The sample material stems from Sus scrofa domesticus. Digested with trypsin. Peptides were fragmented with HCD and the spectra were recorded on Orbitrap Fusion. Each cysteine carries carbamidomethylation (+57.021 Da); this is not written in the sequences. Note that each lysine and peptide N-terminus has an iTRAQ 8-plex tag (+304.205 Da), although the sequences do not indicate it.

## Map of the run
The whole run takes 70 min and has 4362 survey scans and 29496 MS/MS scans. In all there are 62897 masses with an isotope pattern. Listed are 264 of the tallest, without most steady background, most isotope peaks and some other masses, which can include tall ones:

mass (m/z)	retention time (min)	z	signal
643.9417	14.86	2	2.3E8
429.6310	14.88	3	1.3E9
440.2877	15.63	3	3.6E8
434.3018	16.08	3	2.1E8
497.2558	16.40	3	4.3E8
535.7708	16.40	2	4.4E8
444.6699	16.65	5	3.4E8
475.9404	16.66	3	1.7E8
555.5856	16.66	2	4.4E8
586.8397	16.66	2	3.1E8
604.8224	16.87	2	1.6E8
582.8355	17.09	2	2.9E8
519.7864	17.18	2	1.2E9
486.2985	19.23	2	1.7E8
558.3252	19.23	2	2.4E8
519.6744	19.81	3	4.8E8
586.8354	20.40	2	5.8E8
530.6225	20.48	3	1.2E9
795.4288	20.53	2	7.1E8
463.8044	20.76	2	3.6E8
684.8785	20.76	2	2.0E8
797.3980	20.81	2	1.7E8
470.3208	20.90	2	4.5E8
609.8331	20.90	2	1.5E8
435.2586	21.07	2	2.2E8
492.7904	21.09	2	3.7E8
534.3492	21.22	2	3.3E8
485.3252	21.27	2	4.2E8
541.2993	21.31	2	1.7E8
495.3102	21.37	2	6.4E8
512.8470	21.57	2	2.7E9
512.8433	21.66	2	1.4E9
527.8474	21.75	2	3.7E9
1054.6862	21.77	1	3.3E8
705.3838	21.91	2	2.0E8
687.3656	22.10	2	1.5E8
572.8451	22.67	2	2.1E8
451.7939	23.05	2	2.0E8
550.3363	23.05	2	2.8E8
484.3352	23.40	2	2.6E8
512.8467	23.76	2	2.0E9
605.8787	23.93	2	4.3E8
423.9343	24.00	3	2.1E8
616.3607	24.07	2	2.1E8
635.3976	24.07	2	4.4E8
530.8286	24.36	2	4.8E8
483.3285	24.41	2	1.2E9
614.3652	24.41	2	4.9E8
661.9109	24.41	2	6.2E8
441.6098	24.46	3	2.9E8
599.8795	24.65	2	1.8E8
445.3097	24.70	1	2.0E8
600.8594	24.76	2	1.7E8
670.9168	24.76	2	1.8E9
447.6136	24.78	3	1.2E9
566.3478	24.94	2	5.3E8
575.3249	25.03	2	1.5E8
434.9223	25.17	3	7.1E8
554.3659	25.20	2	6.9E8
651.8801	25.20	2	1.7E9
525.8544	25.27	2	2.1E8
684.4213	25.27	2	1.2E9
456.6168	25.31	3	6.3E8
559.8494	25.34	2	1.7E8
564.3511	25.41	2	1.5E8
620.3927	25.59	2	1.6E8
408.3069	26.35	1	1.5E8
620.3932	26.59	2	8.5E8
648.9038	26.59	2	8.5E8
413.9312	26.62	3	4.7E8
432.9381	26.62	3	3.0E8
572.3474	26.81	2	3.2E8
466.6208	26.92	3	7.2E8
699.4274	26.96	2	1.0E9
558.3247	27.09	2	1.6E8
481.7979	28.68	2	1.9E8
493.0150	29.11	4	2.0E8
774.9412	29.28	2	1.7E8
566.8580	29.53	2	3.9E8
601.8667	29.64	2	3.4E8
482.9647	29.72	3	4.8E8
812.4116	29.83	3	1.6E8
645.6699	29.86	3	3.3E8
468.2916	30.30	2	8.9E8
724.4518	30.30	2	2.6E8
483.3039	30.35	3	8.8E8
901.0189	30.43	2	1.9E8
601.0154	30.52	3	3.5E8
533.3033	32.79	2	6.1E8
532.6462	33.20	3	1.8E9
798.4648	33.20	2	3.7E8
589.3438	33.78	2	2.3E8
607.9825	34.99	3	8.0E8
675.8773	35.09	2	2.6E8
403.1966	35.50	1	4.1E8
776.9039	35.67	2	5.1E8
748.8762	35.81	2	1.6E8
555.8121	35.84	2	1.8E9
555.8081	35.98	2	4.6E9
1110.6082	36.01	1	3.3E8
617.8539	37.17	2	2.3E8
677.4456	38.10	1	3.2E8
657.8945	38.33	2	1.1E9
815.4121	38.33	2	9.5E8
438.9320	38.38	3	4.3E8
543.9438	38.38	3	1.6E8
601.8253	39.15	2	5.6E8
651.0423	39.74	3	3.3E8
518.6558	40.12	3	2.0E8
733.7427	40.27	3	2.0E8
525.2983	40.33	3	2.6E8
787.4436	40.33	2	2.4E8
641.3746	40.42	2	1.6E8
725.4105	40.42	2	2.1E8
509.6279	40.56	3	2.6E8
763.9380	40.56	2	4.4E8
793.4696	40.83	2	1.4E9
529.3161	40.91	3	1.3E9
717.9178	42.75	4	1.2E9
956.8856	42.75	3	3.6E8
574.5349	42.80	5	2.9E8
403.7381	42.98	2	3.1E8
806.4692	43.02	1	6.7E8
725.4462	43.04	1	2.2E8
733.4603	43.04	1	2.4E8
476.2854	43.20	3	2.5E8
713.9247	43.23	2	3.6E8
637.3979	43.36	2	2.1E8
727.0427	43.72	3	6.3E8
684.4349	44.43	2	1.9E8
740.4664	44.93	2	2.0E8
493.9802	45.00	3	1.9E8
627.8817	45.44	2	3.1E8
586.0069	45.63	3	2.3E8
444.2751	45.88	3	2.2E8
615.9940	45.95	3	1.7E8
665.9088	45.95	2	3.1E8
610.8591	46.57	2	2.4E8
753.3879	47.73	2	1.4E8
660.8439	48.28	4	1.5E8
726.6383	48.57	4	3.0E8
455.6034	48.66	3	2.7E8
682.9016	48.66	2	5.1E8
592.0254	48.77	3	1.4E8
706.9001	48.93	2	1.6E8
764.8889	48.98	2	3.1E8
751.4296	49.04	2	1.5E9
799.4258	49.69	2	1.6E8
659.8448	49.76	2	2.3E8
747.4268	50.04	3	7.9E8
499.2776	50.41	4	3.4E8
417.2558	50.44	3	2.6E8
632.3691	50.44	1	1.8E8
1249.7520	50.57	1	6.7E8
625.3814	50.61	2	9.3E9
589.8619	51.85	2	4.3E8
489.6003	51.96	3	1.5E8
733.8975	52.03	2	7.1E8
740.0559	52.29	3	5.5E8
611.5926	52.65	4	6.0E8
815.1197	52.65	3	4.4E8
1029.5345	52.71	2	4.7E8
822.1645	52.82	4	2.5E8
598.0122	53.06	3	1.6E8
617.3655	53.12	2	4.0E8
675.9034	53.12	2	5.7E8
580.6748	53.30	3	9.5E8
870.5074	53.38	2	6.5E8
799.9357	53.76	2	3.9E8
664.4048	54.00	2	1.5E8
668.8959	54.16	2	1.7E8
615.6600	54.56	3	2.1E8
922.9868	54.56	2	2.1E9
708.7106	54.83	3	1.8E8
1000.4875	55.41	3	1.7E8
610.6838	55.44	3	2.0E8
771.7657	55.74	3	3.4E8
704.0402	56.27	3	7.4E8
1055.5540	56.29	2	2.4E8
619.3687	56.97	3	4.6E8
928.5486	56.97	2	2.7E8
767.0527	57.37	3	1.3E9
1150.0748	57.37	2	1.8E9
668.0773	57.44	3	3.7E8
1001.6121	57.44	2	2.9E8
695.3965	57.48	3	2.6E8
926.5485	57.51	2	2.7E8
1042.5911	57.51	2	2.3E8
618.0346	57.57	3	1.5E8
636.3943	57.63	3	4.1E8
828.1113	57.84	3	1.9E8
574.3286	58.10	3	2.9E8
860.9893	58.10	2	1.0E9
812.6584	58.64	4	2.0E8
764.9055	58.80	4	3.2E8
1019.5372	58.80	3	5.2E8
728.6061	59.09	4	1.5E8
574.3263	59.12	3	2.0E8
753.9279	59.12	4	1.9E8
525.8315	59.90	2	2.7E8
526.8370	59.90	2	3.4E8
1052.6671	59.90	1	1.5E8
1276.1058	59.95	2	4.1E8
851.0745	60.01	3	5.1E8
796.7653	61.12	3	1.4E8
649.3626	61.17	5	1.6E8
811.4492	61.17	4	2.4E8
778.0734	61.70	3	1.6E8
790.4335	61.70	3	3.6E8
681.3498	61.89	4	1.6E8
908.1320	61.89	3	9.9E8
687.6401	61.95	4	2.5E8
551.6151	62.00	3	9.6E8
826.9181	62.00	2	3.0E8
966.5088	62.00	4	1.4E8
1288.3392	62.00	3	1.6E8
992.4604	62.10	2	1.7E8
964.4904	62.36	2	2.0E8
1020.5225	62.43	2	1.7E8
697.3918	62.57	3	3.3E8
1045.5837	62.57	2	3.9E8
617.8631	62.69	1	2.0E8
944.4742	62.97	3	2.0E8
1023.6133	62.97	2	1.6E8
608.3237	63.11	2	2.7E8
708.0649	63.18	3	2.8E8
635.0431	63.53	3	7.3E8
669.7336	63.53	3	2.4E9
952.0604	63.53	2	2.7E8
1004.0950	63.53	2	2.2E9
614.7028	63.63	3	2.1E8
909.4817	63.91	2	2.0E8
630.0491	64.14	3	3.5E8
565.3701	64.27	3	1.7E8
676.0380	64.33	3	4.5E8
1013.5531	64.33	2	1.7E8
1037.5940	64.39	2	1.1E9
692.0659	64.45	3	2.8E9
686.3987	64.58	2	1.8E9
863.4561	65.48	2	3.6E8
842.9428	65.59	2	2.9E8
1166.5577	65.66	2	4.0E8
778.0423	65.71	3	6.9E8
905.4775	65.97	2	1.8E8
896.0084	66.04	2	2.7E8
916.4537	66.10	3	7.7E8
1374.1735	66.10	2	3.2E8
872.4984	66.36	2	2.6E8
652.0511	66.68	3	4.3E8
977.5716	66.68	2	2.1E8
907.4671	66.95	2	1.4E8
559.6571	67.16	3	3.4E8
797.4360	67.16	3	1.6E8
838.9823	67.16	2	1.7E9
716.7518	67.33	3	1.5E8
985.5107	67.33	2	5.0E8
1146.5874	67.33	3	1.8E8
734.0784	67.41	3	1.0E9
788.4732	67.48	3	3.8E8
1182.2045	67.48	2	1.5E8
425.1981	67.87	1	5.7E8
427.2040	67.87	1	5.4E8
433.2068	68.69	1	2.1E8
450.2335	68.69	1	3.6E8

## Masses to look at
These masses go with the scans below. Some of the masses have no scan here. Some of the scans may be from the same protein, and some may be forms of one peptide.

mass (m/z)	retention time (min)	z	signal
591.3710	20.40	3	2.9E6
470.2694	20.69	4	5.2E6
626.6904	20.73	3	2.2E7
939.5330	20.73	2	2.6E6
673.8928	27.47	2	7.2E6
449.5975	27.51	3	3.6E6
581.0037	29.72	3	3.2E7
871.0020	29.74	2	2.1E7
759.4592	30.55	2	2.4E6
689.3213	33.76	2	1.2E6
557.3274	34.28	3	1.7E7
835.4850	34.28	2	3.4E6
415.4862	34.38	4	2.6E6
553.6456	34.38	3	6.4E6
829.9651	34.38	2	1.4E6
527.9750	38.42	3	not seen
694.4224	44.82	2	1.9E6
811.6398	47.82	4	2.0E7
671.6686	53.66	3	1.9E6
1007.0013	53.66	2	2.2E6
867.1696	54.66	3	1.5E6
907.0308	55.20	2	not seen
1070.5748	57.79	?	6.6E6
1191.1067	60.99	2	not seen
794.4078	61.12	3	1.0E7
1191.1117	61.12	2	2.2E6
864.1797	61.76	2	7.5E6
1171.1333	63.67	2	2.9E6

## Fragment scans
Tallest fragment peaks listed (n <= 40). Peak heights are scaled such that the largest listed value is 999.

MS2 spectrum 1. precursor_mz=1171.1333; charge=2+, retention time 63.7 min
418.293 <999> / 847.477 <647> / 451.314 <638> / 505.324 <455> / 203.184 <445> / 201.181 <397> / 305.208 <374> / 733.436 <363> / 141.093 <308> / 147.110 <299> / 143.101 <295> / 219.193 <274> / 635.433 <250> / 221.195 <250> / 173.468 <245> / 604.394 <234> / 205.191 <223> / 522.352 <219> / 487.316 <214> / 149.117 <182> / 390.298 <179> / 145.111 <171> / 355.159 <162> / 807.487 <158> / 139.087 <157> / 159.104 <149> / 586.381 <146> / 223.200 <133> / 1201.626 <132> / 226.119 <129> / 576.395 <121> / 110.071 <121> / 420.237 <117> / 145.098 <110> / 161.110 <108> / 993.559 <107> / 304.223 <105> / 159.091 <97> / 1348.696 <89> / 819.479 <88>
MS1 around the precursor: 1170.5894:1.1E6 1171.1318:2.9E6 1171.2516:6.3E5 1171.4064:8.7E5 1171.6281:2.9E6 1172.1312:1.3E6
Assignments:
m/z 418.293: b1
m/z 847.477: b5
m/z 451.314: y1
m/z 505.324: b2
m/z 305.208: cleaved tag
m/z 733.436: b4
m/z 635.433: y3
m/z 604.394: b3
m/z 522.352: y2
m/z 487.316: b2-H2O
m/z 390.298: a1
m/z 355.159: int. PQE
m/z 807.487: y5
m/z 586.381: b3-H2O
m/z 1201.626: b8
m/z 226.119: int. PQ
m/z 576.395: a3
m/z 993.559: y6
m/z 159.091: Imm-W
m/z 1348.696: b9
m/z 819.479: a5
Peptide: LSVENPQEFWGDIAK (confidence 99%)

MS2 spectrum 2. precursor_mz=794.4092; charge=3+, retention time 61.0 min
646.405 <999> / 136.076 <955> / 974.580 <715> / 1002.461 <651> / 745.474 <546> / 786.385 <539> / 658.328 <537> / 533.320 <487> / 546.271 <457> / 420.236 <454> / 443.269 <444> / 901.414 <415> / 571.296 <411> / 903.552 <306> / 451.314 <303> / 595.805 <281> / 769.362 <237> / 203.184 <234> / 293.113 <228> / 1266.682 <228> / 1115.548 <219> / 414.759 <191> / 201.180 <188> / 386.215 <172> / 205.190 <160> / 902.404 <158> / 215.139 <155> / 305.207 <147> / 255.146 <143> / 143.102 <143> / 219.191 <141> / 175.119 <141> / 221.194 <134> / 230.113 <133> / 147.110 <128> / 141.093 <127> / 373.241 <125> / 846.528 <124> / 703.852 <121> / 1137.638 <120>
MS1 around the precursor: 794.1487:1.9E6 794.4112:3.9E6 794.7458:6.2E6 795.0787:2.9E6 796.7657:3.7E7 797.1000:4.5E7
Assignments:
m/z 646.405: b3
m/z 136.076: Imm-Y
m/z 974.580: b7
m/z 1002.461: y11
m/z 745.474: b4
m/z 786.385: y9
m/z 658.328: y8
m/z 533.320: b2
m/z 420.236: b1
m/z 901.414: y10
m/z 571.296: y7
m/z 903.552: b6
m/z 769.362: y9-NH3
m/z 293.113: int. YE
m/z 1266.682: b9
m/z 1115.548: y12
m/z 386.215: y4
m/z 215.139: int. IT
m/z 255.146: y2-NH3
m/z 175.119: y1
m/z 230.113: int. TGA
m/z 846.528: b5
m/z 1137.638: b8
Peptide: DLLVTGAYEITDQSGGAGGPR (confidence 99%)

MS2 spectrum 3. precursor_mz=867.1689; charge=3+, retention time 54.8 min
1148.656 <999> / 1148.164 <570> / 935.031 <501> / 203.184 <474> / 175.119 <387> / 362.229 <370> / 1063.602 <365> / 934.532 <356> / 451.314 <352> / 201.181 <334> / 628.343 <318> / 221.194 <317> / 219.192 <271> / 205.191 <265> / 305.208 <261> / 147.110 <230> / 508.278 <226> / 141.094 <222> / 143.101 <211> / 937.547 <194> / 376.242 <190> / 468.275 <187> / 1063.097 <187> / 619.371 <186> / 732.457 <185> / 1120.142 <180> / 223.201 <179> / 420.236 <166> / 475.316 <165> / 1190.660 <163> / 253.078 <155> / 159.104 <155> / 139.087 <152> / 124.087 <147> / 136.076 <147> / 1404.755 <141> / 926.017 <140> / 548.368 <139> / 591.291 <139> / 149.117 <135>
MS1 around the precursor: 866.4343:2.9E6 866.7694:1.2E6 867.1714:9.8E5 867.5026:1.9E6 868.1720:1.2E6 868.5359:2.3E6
Assignments:
m/z 1148.656: b20++
m/z 935.031: y17++ 13C
m/z 175.119: y1
m/z 362.229: b1
m/z 1063.602: y20++ 13C
m/z 934.532: y17++
m/z 628.343: y6
m/z 937.547: y9
m/z 1063.097: y20++
m/z 619.371: b4
m/z 732.457: b5
m/z 475.316: b2
m/z 1404.755: y13
m/z 926.017: y17-NH3++
Peptide: GLGSLPPLRPQQNPVLPVAGER (confidence 90%)

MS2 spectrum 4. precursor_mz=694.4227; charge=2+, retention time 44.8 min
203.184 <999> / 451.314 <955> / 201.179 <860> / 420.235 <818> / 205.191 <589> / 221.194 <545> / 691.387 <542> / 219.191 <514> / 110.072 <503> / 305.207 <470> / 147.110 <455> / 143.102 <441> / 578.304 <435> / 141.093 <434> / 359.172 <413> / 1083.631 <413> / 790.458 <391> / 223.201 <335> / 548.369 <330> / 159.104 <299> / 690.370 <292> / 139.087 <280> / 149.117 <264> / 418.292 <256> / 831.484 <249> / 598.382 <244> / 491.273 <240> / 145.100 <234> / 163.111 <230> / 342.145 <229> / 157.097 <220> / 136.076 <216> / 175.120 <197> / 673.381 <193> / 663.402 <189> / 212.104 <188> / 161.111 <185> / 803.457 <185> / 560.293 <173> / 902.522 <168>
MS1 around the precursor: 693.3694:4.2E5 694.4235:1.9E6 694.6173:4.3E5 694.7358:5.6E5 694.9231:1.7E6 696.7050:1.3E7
Assignments:
m/z 451.314: y1
m/z 420.235: b1
m/z 691.387: b4
m/z 305.207: cleaved tag
m/z 578.304: b3
m/z 790.458: b5
m/z 598.382: y2
m/z 491.273: b2
m/z 673.381: b4-H2O
m/z 560.293: b3-H2O
Peptide: DASLVFK (confidence 99%)

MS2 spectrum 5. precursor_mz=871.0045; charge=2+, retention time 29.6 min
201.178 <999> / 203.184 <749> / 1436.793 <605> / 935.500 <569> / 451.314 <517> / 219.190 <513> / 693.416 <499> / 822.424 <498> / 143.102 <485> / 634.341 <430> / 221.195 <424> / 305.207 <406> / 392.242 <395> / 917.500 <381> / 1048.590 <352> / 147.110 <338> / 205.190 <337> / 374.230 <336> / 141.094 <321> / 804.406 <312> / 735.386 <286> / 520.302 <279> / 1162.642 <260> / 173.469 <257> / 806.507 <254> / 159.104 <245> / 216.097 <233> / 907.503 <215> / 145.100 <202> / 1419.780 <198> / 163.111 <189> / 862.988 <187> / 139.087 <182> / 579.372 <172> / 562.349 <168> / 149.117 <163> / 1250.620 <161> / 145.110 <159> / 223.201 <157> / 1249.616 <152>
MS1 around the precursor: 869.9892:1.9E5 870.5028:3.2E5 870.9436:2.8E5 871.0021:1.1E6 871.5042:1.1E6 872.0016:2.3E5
Assignments:
m/z 935.500: b6
m/z 451.314: y1
m/z 693.416: y3
m/z 822.424: b5
m/z 634.341: b3
m/z 392.242: b1
m/z 917.500: b6-H2O
m/z 1048.590: b7
m/z 804.406: b5-H2O
m/z 735.386: b4
m/z 520.302: b2
m/z 1162.642: b8
m/z 806.507: y4
m/z 579.372: y2
m/z 562.349: y2-NH3
Peptide: SQNTSLINQK (confidence 99%)

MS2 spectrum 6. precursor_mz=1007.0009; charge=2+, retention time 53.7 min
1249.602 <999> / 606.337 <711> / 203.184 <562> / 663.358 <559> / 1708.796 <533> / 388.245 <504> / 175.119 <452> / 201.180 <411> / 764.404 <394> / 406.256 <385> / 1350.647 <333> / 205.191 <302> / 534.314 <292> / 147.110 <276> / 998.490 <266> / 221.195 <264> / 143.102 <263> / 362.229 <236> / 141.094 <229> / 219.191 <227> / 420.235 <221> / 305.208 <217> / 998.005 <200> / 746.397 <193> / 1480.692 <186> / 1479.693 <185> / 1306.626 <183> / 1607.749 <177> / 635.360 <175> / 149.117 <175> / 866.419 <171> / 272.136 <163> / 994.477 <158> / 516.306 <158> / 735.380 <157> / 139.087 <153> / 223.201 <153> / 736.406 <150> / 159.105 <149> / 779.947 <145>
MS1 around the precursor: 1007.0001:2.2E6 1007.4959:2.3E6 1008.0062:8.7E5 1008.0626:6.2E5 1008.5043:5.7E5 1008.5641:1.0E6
Assignments:
m/z 1249.602: y11
m/z 606.337: y5
m/z 663.358: b3
m/z 175.119: y1
m/z 764.404: b4
m/z 406.256: b1
m/z 1350.647: y12
m/z 534.314: b2
m/z 998.490: p-NH3++
m/z 998.005: p-H2O++
m/z 746.397: b4-H2O
m/z 1480.692: y13 13C
m/z 1479.693: y13
m/z 1607.749: y14
m/z 635.360: a3
m/z 866.419: y7
m/z 272.136: y2-NH3
m/z 994.477: y8
m/z 516.306: b2-H2O
m/z 735.380: y6
Peptide: TQETPSAQMEGFLNR (confidence 99%)

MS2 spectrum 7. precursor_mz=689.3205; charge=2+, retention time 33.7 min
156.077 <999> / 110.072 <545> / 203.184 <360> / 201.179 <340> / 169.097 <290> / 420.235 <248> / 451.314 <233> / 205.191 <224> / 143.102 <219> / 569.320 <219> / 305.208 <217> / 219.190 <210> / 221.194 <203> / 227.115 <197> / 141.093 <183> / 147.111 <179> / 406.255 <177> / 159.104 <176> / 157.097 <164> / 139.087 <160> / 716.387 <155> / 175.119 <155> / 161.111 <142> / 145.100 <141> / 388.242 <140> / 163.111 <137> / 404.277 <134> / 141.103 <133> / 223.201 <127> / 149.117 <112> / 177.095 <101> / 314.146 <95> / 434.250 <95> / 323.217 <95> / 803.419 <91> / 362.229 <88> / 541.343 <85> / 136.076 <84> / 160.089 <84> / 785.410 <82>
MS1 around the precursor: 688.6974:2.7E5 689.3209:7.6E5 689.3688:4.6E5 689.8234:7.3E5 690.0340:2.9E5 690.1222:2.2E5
Assignments:
m/z 156.077: y1
m/z 110.072: Imm-H
m/z 569.320: b2
m/z 227.115: y2
m/z 406.255: b1
m/z 716.387: b3
m/z 314.146: y3
m/z 803.419: b4
m/z 136.076: Imm-Y
m/z 785.410: b4-H2O
Peptide: TYFSCTSAH (confidence 99%)

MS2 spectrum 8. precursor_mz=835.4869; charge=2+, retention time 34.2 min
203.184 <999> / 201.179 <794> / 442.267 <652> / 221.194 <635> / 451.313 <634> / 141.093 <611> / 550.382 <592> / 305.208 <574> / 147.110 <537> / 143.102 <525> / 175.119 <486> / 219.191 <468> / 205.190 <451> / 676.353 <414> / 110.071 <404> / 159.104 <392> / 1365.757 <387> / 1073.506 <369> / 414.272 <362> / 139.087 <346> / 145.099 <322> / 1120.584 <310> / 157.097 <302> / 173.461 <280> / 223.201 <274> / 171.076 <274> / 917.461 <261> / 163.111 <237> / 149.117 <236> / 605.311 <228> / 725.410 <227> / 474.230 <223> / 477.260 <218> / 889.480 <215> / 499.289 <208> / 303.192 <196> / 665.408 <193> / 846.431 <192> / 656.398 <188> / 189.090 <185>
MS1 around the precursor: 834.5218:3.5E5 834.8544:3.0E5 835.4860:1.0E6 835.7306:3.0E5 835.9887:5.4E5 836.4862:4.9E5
Assignments:
m/z 442.267: b1
m/z 451.313: y1
m/z 550.382: y2
m/z 305.208: cleaved tag
m/z 110.071: Imm-H
m/z 414.272: a1
m/z 1120.584: b7
m/z 665.408: y3
m/z 656.398: b3
Peptide: HTLSYVDVK (confidence 99%)

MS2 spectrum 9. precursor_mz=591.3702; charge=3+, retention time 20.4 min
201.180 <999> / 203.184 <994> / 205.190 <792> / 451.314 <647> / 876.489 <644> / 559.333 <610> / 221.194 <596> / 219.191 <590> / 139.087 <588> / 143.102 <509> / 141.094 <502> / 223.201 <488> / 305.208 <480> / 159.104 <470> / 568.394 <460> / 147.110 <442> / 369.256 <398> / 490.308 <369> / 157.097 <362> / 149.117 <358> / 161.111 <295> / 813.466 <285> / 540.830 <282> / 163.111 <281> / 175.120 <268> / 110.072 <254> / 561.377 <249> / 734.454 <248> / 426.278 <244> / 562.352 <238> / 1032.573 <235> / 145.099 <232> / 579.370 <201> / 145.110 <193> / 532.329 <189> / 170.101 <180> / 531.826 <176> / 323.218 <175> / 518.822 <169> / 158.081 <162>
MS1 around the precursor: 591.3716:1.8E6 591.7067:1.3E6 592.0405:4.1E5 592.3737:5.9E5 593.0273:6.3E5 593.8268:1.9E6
Assignments:
m/z 451.314: y1
m/z 305.208: cleaved tag
m/z 369.256: b1++
m/z 490.308: b3++
m/z 540.830: b4++
m/z 426.278: b2++
m/z 562.352: y2-NH3
m/z 579.370: y2
m/z 532.329: b4-H2O++ 13C
m/z 531.826: b4-H2O++
Peptide: KNQTLQK (confidence 99%)

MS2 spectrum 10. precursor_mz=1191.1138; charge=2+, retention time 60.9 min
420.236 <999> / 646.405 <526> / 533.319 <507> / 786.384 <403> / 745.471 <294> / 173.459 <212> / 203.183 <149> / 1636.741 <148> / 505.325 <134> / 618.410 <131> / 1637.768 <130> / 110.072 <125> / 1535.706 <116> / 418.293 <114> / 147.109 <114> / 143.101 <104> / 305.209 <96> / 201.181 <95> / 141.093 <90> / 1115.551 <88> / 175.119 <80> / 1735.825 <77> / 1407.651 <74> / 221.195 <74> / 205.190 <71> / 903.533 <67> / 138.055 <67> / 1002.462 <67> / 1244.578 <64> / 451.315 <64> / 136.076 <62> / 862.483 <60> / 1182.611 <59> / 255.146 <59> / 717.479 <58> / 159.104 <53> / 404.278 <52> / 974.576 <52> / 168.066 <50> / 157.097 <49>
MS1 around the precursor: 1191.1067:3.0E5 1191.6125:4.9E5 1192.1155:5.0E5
Same neutral mass as scan 2, in a different charge state and at about the same time. The peaks in common include scan 2's b3, b4, b6, b7, y1, y9, y11 and y12.
Assignments:
m/z 420.236: b1
m/z 646.405: b3
m/z 533.319: b2
m/z 786.384: y9
m/z 745.471: b4
m/z 1636.741: y17
m/z 505.325: a2
m/z 618.410: a3
m/z 1535.706: y16
m/z 305.209: cleaved tag
m/z 1115.551: y12
m/z 175.119: y1
m/z 1735.825: y18
m/z 1407.651: y14
m/z 903.533: b6
m/z 1002.462: y11
m/z 1244.578: y13
m/z 136.076: Imm-Y
m/z 1182.611: p-NH3++
m/z 255.146: y2-NH3
m/z 717.479: a4
m/z 974.576: b7
Peptide: DLLVTGAYEITDQSGGAGGPR (confidence 99%)

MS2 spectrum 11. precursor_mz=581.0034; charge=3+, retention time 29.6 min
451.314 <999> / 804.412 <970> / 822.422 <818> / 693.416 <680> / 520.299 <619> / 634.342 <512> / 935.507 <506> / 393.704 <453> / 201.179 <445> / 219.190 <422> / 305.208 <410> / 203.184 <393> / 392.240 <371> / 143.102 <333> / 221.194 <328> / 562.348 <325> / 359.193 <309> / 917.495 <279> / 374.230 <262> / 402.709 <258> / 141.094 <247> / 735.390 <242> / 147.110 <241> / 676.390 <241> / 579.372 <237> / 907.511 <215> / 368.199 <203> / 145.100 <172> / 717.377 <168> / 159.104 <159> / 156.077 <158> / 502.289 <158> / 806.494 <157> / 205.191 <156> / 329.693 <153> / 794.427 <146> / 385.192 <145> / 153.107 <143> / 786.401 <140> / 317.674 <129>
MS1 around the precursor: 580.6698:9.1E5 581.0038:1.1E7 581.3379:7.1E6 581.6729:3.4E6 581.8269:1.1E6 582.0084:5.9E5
The same neutral mass as scan 5, at another charge and at about the same time. Recurring here: scan 5's b3, b4, b5, b6, y1, y2, y3 and y4.
Assignments:
m/z 451.314: y1
m/z 804.412: b5-H2O
m/z 822.422: b5
m/z 693.416: y3
m/z 520.299: b2
m/z 634.342: b3
m/z 935.507: b6
m/z 305.208: cleaved tag
m/z 392.240: b1
m/z 562.348: y2-NH3
m/z 917.495: b6-H2O
m/z 735.390: b4
m/z 676.390: y3-NH3
m/z 579.372: y2
m/z 907.511: a6
m/z 717.377: b4-H2O
m/z 502.289: b2-H2O
m/z 806.494: y4
m/z 794.427: a5
Peptide: SQNTSLINQK (confidence 99%)

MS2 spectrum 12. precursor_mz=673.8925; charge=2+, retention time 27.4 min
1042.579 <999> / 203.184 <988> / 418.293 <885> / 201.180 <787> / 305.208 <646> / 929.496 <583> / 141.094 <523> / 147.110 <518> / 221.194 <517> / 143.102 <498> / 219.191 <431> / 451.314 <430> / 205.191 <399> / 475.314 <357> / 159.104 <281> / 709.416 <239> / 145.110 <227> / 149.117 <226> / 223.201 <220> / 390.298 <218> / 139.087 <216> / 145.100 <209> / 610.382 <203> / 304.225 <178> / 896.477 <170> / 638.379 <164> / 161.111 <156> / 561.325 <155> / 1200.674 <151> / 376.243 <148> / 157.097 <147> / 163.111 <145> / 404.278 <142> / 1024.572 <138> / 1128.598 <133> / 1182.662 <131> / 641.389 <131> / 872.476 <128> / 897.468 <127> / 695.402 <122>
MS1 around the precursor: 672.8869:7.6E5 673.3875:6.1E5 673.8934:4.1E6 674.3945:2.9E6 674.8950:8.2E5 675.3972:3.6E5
Assignments:
m/z 418.293: b1
m/z 929.496: y6
m/z 451.314: y1
m/z 475.314: b2
m/z 709.416: y4
m/z 390.298: a1
m/z 610.382: a3
m/z 896.477: b6
m/z 638.379: b3
m/z 872.476: y5
m/z 695.402: b4
Peptide: IGYGSNK (confidence 98%)

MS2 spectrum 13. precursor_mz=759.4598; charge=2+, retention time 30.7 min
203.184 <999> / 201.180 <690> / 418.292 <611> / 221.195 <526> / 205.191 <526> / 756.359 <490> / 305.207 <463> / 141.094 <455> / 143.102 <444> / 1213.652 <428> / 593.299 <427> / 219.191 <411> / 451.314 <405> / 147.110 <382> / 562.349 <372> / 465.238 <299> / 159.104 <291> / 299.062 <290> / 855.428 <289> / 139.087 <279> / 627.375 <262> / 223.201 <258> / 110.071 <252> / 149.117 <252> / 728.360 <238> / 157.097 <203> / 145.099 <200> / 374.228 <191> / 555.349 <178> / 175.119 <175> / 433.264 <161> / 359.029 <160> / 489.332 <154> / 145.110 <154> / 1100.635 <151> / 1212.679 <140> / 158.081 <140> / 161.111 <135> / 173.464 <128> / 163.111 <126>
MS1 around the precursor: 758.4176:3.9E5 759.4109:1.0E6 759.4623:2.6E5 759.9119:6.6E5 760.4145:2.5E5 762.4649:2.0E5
Assignments:
m/z 418.292: b1
m/z 451.314: y1
m/z 110.071: Imm-H
m/z 489.332: b2
m/z 1100.635: y7
Peptide: IAIVNHDK (confidence 60%); none of these (confidence 40%)

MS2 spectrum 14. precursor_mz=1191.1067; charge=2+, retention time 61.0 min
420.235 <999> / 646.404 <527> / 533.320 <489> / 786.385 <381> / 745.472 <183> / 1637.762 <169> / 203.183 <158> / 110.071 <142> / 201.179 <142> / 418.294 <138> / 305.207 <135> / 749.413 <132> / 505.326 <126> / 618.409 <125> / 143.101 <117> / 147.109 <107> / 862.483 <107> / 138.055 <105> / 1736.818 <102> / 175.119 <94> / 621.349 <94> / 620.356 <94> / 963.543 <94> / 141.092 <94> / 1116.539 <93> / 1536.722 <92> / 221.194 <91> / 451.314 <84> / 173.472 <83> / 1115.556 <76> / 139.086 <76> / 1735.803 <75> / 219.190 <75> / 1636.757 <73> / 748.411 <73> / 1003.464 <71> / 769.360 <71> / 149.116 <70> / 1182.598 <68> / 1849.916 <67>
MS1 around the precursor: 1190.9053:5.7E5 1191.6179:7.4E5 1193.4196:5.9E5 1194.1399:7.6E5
The same neutral mass as scan 2, in a different charge state and at about the same time. Recurring here: scan 2's b1, b2, b3, b4, y1, y9 and y12.
Assignments:
m/z 420.235: b1
m/z 646.404: b3
m/z 533.320: b2
m/z 786.385: y9
m/z 745.472: b4
m/z 505.326: a2
m/z 618.409: a3
m/z 1736.818: y18 13C
m/z 175.119: y1
m/z 1115.556: y12
m/z 1735.803: y18
m/z 1636.757: y17
m/z 769.360: y9-NH3
m/z 1182.598: p-NH3++
m/z 1849.916: b15-H2O
Peptide: DLLVTGAYEITDQSGGAGGPR (confidence 90%)

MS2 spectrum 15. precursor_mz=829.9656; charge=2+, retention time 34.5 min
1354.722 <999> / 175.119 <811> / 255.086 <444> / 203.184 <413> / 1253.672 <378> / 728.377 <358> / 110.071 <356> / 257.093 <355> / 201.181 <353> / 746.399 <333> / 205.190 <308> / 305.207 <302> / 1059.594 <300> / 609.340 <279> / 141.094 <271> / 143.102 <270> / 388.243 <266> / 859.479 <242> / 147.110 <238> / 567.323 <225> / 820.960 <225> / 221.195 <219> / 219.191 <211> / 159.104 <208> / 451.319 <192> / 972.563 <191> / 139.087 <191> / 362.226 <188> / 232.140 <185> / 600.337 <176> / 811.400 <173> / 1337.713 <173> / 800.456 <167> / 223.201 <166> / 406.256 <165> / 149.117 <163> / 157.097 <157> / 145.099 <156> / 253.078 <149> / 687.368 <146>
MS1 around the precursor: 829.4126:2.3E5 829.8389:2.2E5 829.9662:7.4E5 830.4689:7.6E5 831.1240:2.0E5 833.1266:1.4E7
Assignments:
m/z 175.119: y1
m/z 1253.672: y11
m/z 728.377: y6-H2O
m/z 110.071: Imm-H
m/z 746.399: y6
m/z 1059.594: y9
m/z 609.340: y5
m/z 859.479: y7
m/z 567.323: b8-H2O++
m/z 820.960: p-H2O++
m/z 972.563: y8
m/z 232.140: y2
m/z 600.337: b3
m/z 800.456: b5
m/z 406.256: b1
m/z 687.368: b4
Peptide: TGHSLLHTLYGR (confidence 99%)

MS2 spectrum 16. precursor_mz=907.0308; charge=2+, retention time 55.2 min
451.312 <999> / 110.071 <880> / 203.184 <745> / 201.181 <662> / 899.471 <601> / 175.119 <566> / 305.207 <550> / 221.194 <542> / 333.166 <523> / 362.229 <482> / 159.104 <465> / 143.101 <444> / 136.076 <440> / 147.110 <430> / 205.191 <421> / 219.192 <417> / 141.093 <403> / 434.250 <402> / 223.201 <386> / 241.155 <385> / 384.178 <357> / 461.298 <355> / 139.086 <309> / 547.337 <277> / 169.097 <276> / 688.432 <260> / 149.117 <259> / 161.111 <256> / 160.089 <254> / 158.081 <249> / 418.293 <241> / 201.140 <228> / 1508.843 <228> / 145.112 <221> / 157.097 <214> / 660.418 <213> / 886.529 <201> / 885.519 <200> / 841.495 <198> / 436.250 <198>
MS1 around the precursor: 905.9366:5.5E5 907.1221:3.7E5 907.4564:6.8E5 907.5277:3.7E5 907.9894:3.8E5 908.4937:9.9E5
Assignments:
m/z 899.471: y10
m/z 175.119: y1
m/z 362.229: b1
m/z 461.298: b2
m/z 688.432: b4
Peptide: GVINIIPGSGGIAGQR (confidence 90%)

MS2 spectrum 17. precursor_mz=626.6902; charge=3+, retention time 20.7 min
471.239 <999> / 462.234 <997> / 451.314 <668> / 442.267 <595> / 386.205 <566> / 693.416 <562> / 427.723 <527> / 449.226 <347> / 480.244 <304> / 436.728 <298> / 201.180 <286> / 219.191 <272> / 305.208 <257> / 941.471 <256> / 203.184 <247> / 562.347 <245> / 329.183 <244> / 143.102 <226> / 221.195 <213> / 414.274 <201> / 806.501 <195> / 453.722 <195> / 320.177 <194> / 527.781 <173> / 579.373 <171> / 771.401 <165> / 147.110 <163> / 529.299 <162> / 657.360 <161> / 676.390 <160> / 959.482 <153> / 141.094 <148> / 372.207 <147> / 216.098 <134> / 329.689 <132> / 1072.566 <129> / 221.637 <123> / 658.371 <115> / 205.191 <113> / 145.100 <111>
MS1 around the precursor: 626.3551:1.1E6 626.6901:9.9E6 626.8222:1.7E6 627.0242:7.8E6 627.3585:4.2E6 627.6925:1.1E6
Compared with scan 5, the neutral mass is about 137.05 Da heavier. Recurring here: that scan's y1, y2, y3 and y4. Shifted by that mass: scan 5's b1 to 529.299 (b2 here), b2 to 657.360 (b3 here), b3 to 771.401 (b4 here), b5 to 959.482 (b6 here), b6 to 1072.566 (b7 here).
Assignments:
m/z 471.239: b6-H2O++
m/z 451.314: y1
m/z 442.267: b1
m/z 386.205: b4++
m/z 693.416: y3
m/z 427.723: b5-H2O++
m/z 480.244: b6++
m/z 436.728: b5++
m/z 941.471: b6-H2O
m/z 562.347: y2-NH3
m/z 329.183: b3++
m/z 414.274: a1
m/z 806.501: y4
m/z 320.177: b3-H2O++
m/z 527.781: b7-H2O++
m/z 579.373: y2
m/z 771.401: b4
m/z 529.299: b2
m/z 657.360: b3
m/z 676.390: y3-NH3
m/z 959.482: b6
m/z 216.098: int. SQ
m/z 1072.566: b7
m/z 221.637: b1++
Peptide: HSQNTSLINQK (confidence 99%)

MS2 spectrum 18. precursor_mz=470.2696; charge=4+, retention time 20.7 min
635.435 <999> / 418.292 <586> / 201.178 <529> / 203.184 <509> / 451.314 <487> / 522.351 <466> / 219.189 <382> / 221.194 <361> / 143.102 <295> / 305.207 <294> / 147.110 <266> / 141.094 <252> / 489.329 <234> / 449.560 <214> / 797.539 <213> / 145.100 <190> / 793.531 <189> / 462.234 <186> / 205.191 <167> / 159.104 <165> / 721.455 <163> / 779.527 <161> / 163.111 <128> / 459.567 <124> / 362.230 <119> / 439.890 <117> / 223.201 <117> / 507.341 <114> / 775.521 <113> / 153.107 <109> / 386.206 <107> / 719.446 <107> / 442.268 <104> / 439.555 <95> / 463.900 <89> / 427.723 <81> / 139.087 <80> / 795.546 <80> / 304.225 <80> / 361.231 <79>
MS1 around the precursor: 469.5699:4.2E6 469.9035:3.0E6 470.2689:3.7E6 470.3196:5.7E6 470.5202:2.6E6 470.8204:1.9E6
Assignments:
m/z 451.314: y1
m/z 386.206: b4++
m/z 442.268: b1
m/z 427.723: b5-H2O++
Peptide: HSQNTSLINQK (confidence 30%); none of these (confidence 70%)

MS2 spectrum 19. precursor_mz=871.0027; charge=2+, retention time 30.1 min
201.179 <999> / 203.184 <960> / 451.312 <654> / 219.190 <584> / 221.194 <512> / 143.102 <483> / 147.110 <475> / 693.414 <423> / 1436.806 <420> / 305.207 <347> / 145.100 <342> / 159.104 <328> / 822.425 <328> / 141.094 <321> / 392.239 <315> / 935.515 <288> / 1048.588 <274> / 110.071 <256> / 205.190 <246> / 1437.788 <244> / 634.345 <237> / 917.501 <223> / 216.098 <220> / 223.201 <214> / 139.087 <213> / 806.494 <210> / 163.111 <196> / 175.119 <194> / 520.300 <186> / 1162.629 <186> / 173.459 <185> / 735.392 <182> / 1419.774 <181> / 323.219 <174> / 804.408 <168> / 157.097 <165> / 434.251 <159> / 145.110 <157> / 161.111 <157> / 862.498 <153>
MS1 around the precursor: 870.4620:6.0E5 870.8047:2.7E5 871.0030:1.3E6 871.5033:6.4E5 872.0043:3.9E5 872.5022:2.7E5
The same neutral mass as scan 11, in a different charge state and at about the same time. Recurring here: scan 11's b2, b3, b4, b5, b6, y1, y3 and y4.
Assignments:
m/z 451.312: y1
m/z 693.414: y3
m/z 822.425: b5
m/z 392.239: b1
m/z 935.515: b6
m/z 1048.588: b7
m/z 634.345: b3
m/z 917.501: b6-H2O
m/z 806.494: y4
m/z 520.300: b2
m/z 1162.629: b8
m/z 735.392: b4
m/z 804.408: b5-H2O
m/z 862.498: p-NH3++
Peptide: SQNTSLINQK (confidence 99%)

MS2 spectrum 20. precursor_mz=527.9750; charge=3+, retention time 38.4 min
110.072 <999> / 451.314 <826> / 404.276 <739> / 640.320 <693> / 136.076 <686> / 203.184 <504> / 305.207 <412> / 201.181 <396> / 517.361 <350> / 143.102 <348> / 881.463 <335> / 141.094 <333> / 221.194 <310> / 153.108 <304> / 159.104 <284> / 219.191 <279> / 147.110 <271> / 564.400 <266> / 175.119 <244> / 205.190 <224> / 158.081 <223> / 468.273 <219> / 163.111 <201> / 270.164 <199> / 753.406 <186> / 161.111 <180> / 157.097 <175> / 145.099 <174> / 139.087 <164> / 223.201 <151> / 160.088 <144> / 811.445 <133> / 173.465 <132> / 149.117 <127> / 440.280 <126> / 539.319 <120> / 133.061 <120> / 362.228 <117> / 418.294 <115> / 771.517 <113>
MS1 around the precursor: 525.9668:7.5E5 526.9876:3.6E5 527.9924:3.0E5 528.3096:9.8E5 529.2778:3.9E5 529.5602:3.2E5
Assignments:
m/z 110.072: Imm-H
m/z 451.314: y1
m/z 640.320: b3
m/z 136.076: Imm-Y
m/z 881.463: b5
m/z 564.400: y2
m/z 468.273: b1
m/z 753.406: b4
m/z 440.280: a1
Peptide: YGDLQHLK (confidence 99%)

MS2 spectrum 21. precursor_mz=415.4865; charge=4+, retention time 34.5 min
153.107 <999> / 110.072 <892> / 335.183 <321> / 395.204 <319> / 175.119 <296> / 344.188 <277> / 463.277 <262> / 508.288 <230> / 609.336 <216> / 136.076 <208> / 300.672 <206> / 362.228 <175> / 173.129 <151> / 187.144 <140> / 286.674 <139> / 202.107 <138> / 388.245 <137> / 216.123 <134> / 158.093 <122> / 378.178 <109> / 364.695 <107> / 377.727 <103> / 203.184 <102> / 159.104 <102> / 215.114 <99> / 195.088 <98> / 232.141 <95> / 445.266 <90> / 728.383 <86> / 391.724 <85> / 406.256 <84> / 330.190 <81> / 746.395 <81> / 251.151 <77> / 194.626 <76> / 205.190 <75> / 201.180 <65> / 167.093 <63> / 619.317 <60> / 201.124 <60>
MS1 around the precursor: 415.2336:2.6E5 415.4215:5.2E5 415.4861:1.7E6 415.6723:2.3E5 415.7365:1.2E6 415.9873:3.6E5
Same neutral mass as scan 15, in a different charge state and at about the same time. Recurring here: scan 15's b1, y1, y2, y5 and y6.
Assignments:
m/z 110.072: Imm-H
m/z 335.183: b4-H2O++
m/z 395.204: y3
m/z 175.119: y1
m/z 344.188: b4++
m/z 463.277: b2
m/z 508.288: y4
m/z 609.336: y5
m/z 136.076: Imm-Y
m/z 300.672: b3++
m/z 173.129: int. SL-CO
m/z 158.093: y1-NH3
m/z 378.178: y3-NH3
m/z 364.695: y6-H2O++
m/z 215.114: y2-NH3
m/z 195.088: int. GH
m/z 232.141: y2
m/z 445.266: b2-H2O
m/z 728.383: y6-H2O
m/z 391.724: b5-H2O++
m/z 406.256: b1
m/z 746.395: y6
m/z 251.151: int. LH
m/z 167.093: int. GH-CO
m/z 201.124: int. SL
Peptide: TGHSLLHTLYGR (confidence 99%)

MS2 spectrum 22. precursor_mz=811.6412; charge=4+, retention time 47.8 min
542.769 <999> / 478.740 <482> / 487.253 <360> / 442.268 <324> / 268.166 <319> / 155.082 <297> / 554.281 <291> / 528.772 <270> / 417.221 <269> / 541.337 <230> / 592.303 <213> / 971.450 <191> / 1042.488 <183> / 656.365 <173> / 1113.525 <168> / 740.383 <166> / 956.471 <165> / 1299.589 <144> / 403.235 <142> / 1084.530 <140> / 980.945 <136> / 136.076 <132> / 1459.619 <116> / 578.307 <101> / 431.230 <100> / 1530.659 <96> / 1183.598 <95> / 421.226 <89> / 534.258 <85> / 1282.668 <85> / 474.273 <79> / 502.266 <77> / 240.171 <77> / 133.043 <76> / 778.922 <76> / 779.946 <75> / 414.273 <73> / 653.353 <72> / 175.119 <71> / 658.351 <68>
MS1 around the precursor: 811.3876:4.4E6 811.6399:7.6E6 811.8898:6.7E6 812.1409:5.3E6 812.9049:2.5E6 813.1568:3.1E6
Assignments:
m/z 542.769: b7++
m/z 478.740: b6++
m/z 442.268: b1
m/z 268.166: int. PGL
m/z 155.082: int. PG
m/z 554.281: y5
m/z 417.221: y4
m/z 541.337: b2
m/z 592.303: b8++
m/z 971.450: y9
m/z 1042.488: y10
m/z 656.365: b3
m/z 1113.525: y11
m/z 740.383: y7
m/z 956.471: b6
m/z 1299.589: y13
m/z 1084.530: b7
m/z 980.945: y19++
m/z 136.076: Imm-Y
m/z 1459.619: y14
m/z 431.230: int. PGLY
m/z 1530.659: y15
m/z 1183.598: b8
m/z 421.226: b5++
m/z 534.258: b7-NH3++
m/z 1282.668: b9
m/z 502.266: int. PGLYA
m/z 133.043: Imm-C(cam)
m/z 414.273: a1
m/z 653.353: y6
m/z 175.119: y1
Peptide: HVN[Deamidated]GQDQVVPGLYACGEAACASVHGANR as its M+1 isotope (confidence 90%)

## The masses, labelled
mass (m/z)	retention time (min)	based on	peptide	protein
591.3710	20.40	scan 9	KNQTLQK	Spectrin beta chain (A0A480YNX2)
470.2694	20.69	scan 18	HSQNTSLINQK (only a guess)	MYH7, if the peptide is right
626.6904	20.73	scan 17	HSQNTSLINQK	MYH7
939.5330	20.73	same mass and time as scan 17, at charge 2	HSQNTSLINQK	MYH7
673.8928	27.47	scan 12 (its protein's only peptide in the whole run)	IGYGSNK	RPL32 (rests on one peptide)
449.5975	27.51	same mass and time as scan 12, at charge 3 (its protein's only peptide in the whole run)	IGYGSNK	RPL32 (rests on one peptide)
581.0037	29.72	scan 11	SQNTSLINQK	MYH7
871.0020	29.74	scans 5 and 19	SQNTSLINQK	MYH7
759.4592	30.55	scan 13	IAIVNHDK (uncertain)	ABCE1, if the peptide is right
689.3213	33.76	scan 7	TYFSCTSAH	SDHA
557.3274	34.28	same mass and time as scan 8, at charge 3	HTLSYVDVK	SDHA
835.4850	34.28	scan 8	HTLSYVDVK	SDHA
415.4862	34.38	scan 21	TGHSLLHTLYGR	SDHA
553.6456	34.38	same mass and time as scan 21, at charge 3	TGHSLLHTLYGR	SDHA
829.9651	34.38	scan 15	TGHSLLHTLYGR	SDHA
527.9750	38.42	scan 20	YGDLQHLK	SDHA
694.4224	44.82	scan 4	DASLVFK	ABCE1
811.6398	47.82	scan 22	HVN[Deamidated]GQDQVVPGLYACGEAACASVHGANR as its M+1 isotope	SDHA
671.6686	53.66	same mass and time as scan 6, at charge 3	TQETPSAQMEGFLNR	Spectrin beta chain (A0A480YNX2)
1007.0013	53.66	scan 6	TQETPSAQMEGFLNR	Spectrin beta chain (A0A480YNX2)
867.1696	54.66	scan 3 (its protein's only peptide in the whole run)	GLGSLPPLRPQQNPVLPVAGER	MARS1 (rests on one peptide)
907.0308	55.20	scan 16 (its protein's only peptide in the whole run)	GVINIIPGSGGIAGQR	formyltetrahydrofolate dehydrogenase (A0A480RJA2) (rests on one peptide)
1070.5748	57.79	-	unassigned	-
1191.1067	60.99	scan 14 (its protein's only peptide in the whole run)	DLLVTGAYEITDQSGGAGGPR	TMED10 (rests on one peptide)
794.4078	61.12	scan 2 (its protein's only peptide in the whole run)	DLLVTGAYEITDQSGGAGGPR	TMED10 (rests on one peptide)
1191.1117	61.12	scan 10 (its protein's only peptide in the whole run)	DLLVTGAYEITDQSGGAGGPR	TMED10 (rests on one peptide)
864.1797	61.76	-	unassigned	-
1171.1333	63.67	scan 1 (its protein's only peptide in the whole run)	LSVENPQEFWGDIAK	ACSS2 (rests on one peptide)

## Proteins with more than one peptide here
- Scans 5, 11, 17 and 19: 2 peptides of Myosin-7 (MYH7, P79293). These scans cover residues 1717-1727 of its 1935 residues. Scan 18 may belong here too.
- Scans 6 and 9: 2 peptides of Spectrin beta chain (A0A480YNX2). These scans cover residues 1535-1541 and 2201-2215 of its 2373 residues.
- Scans 7, 8, 15, 20, 21 and 22: 5 peptides of Succinate dehydrogenase [ubiquinone] flavoprotein subunit, mitochondrial (SDHA, Q0QF01). These scans cover residues 196-207, 262-270, 424-451, 543-550 and 625-633 of its 664 residues.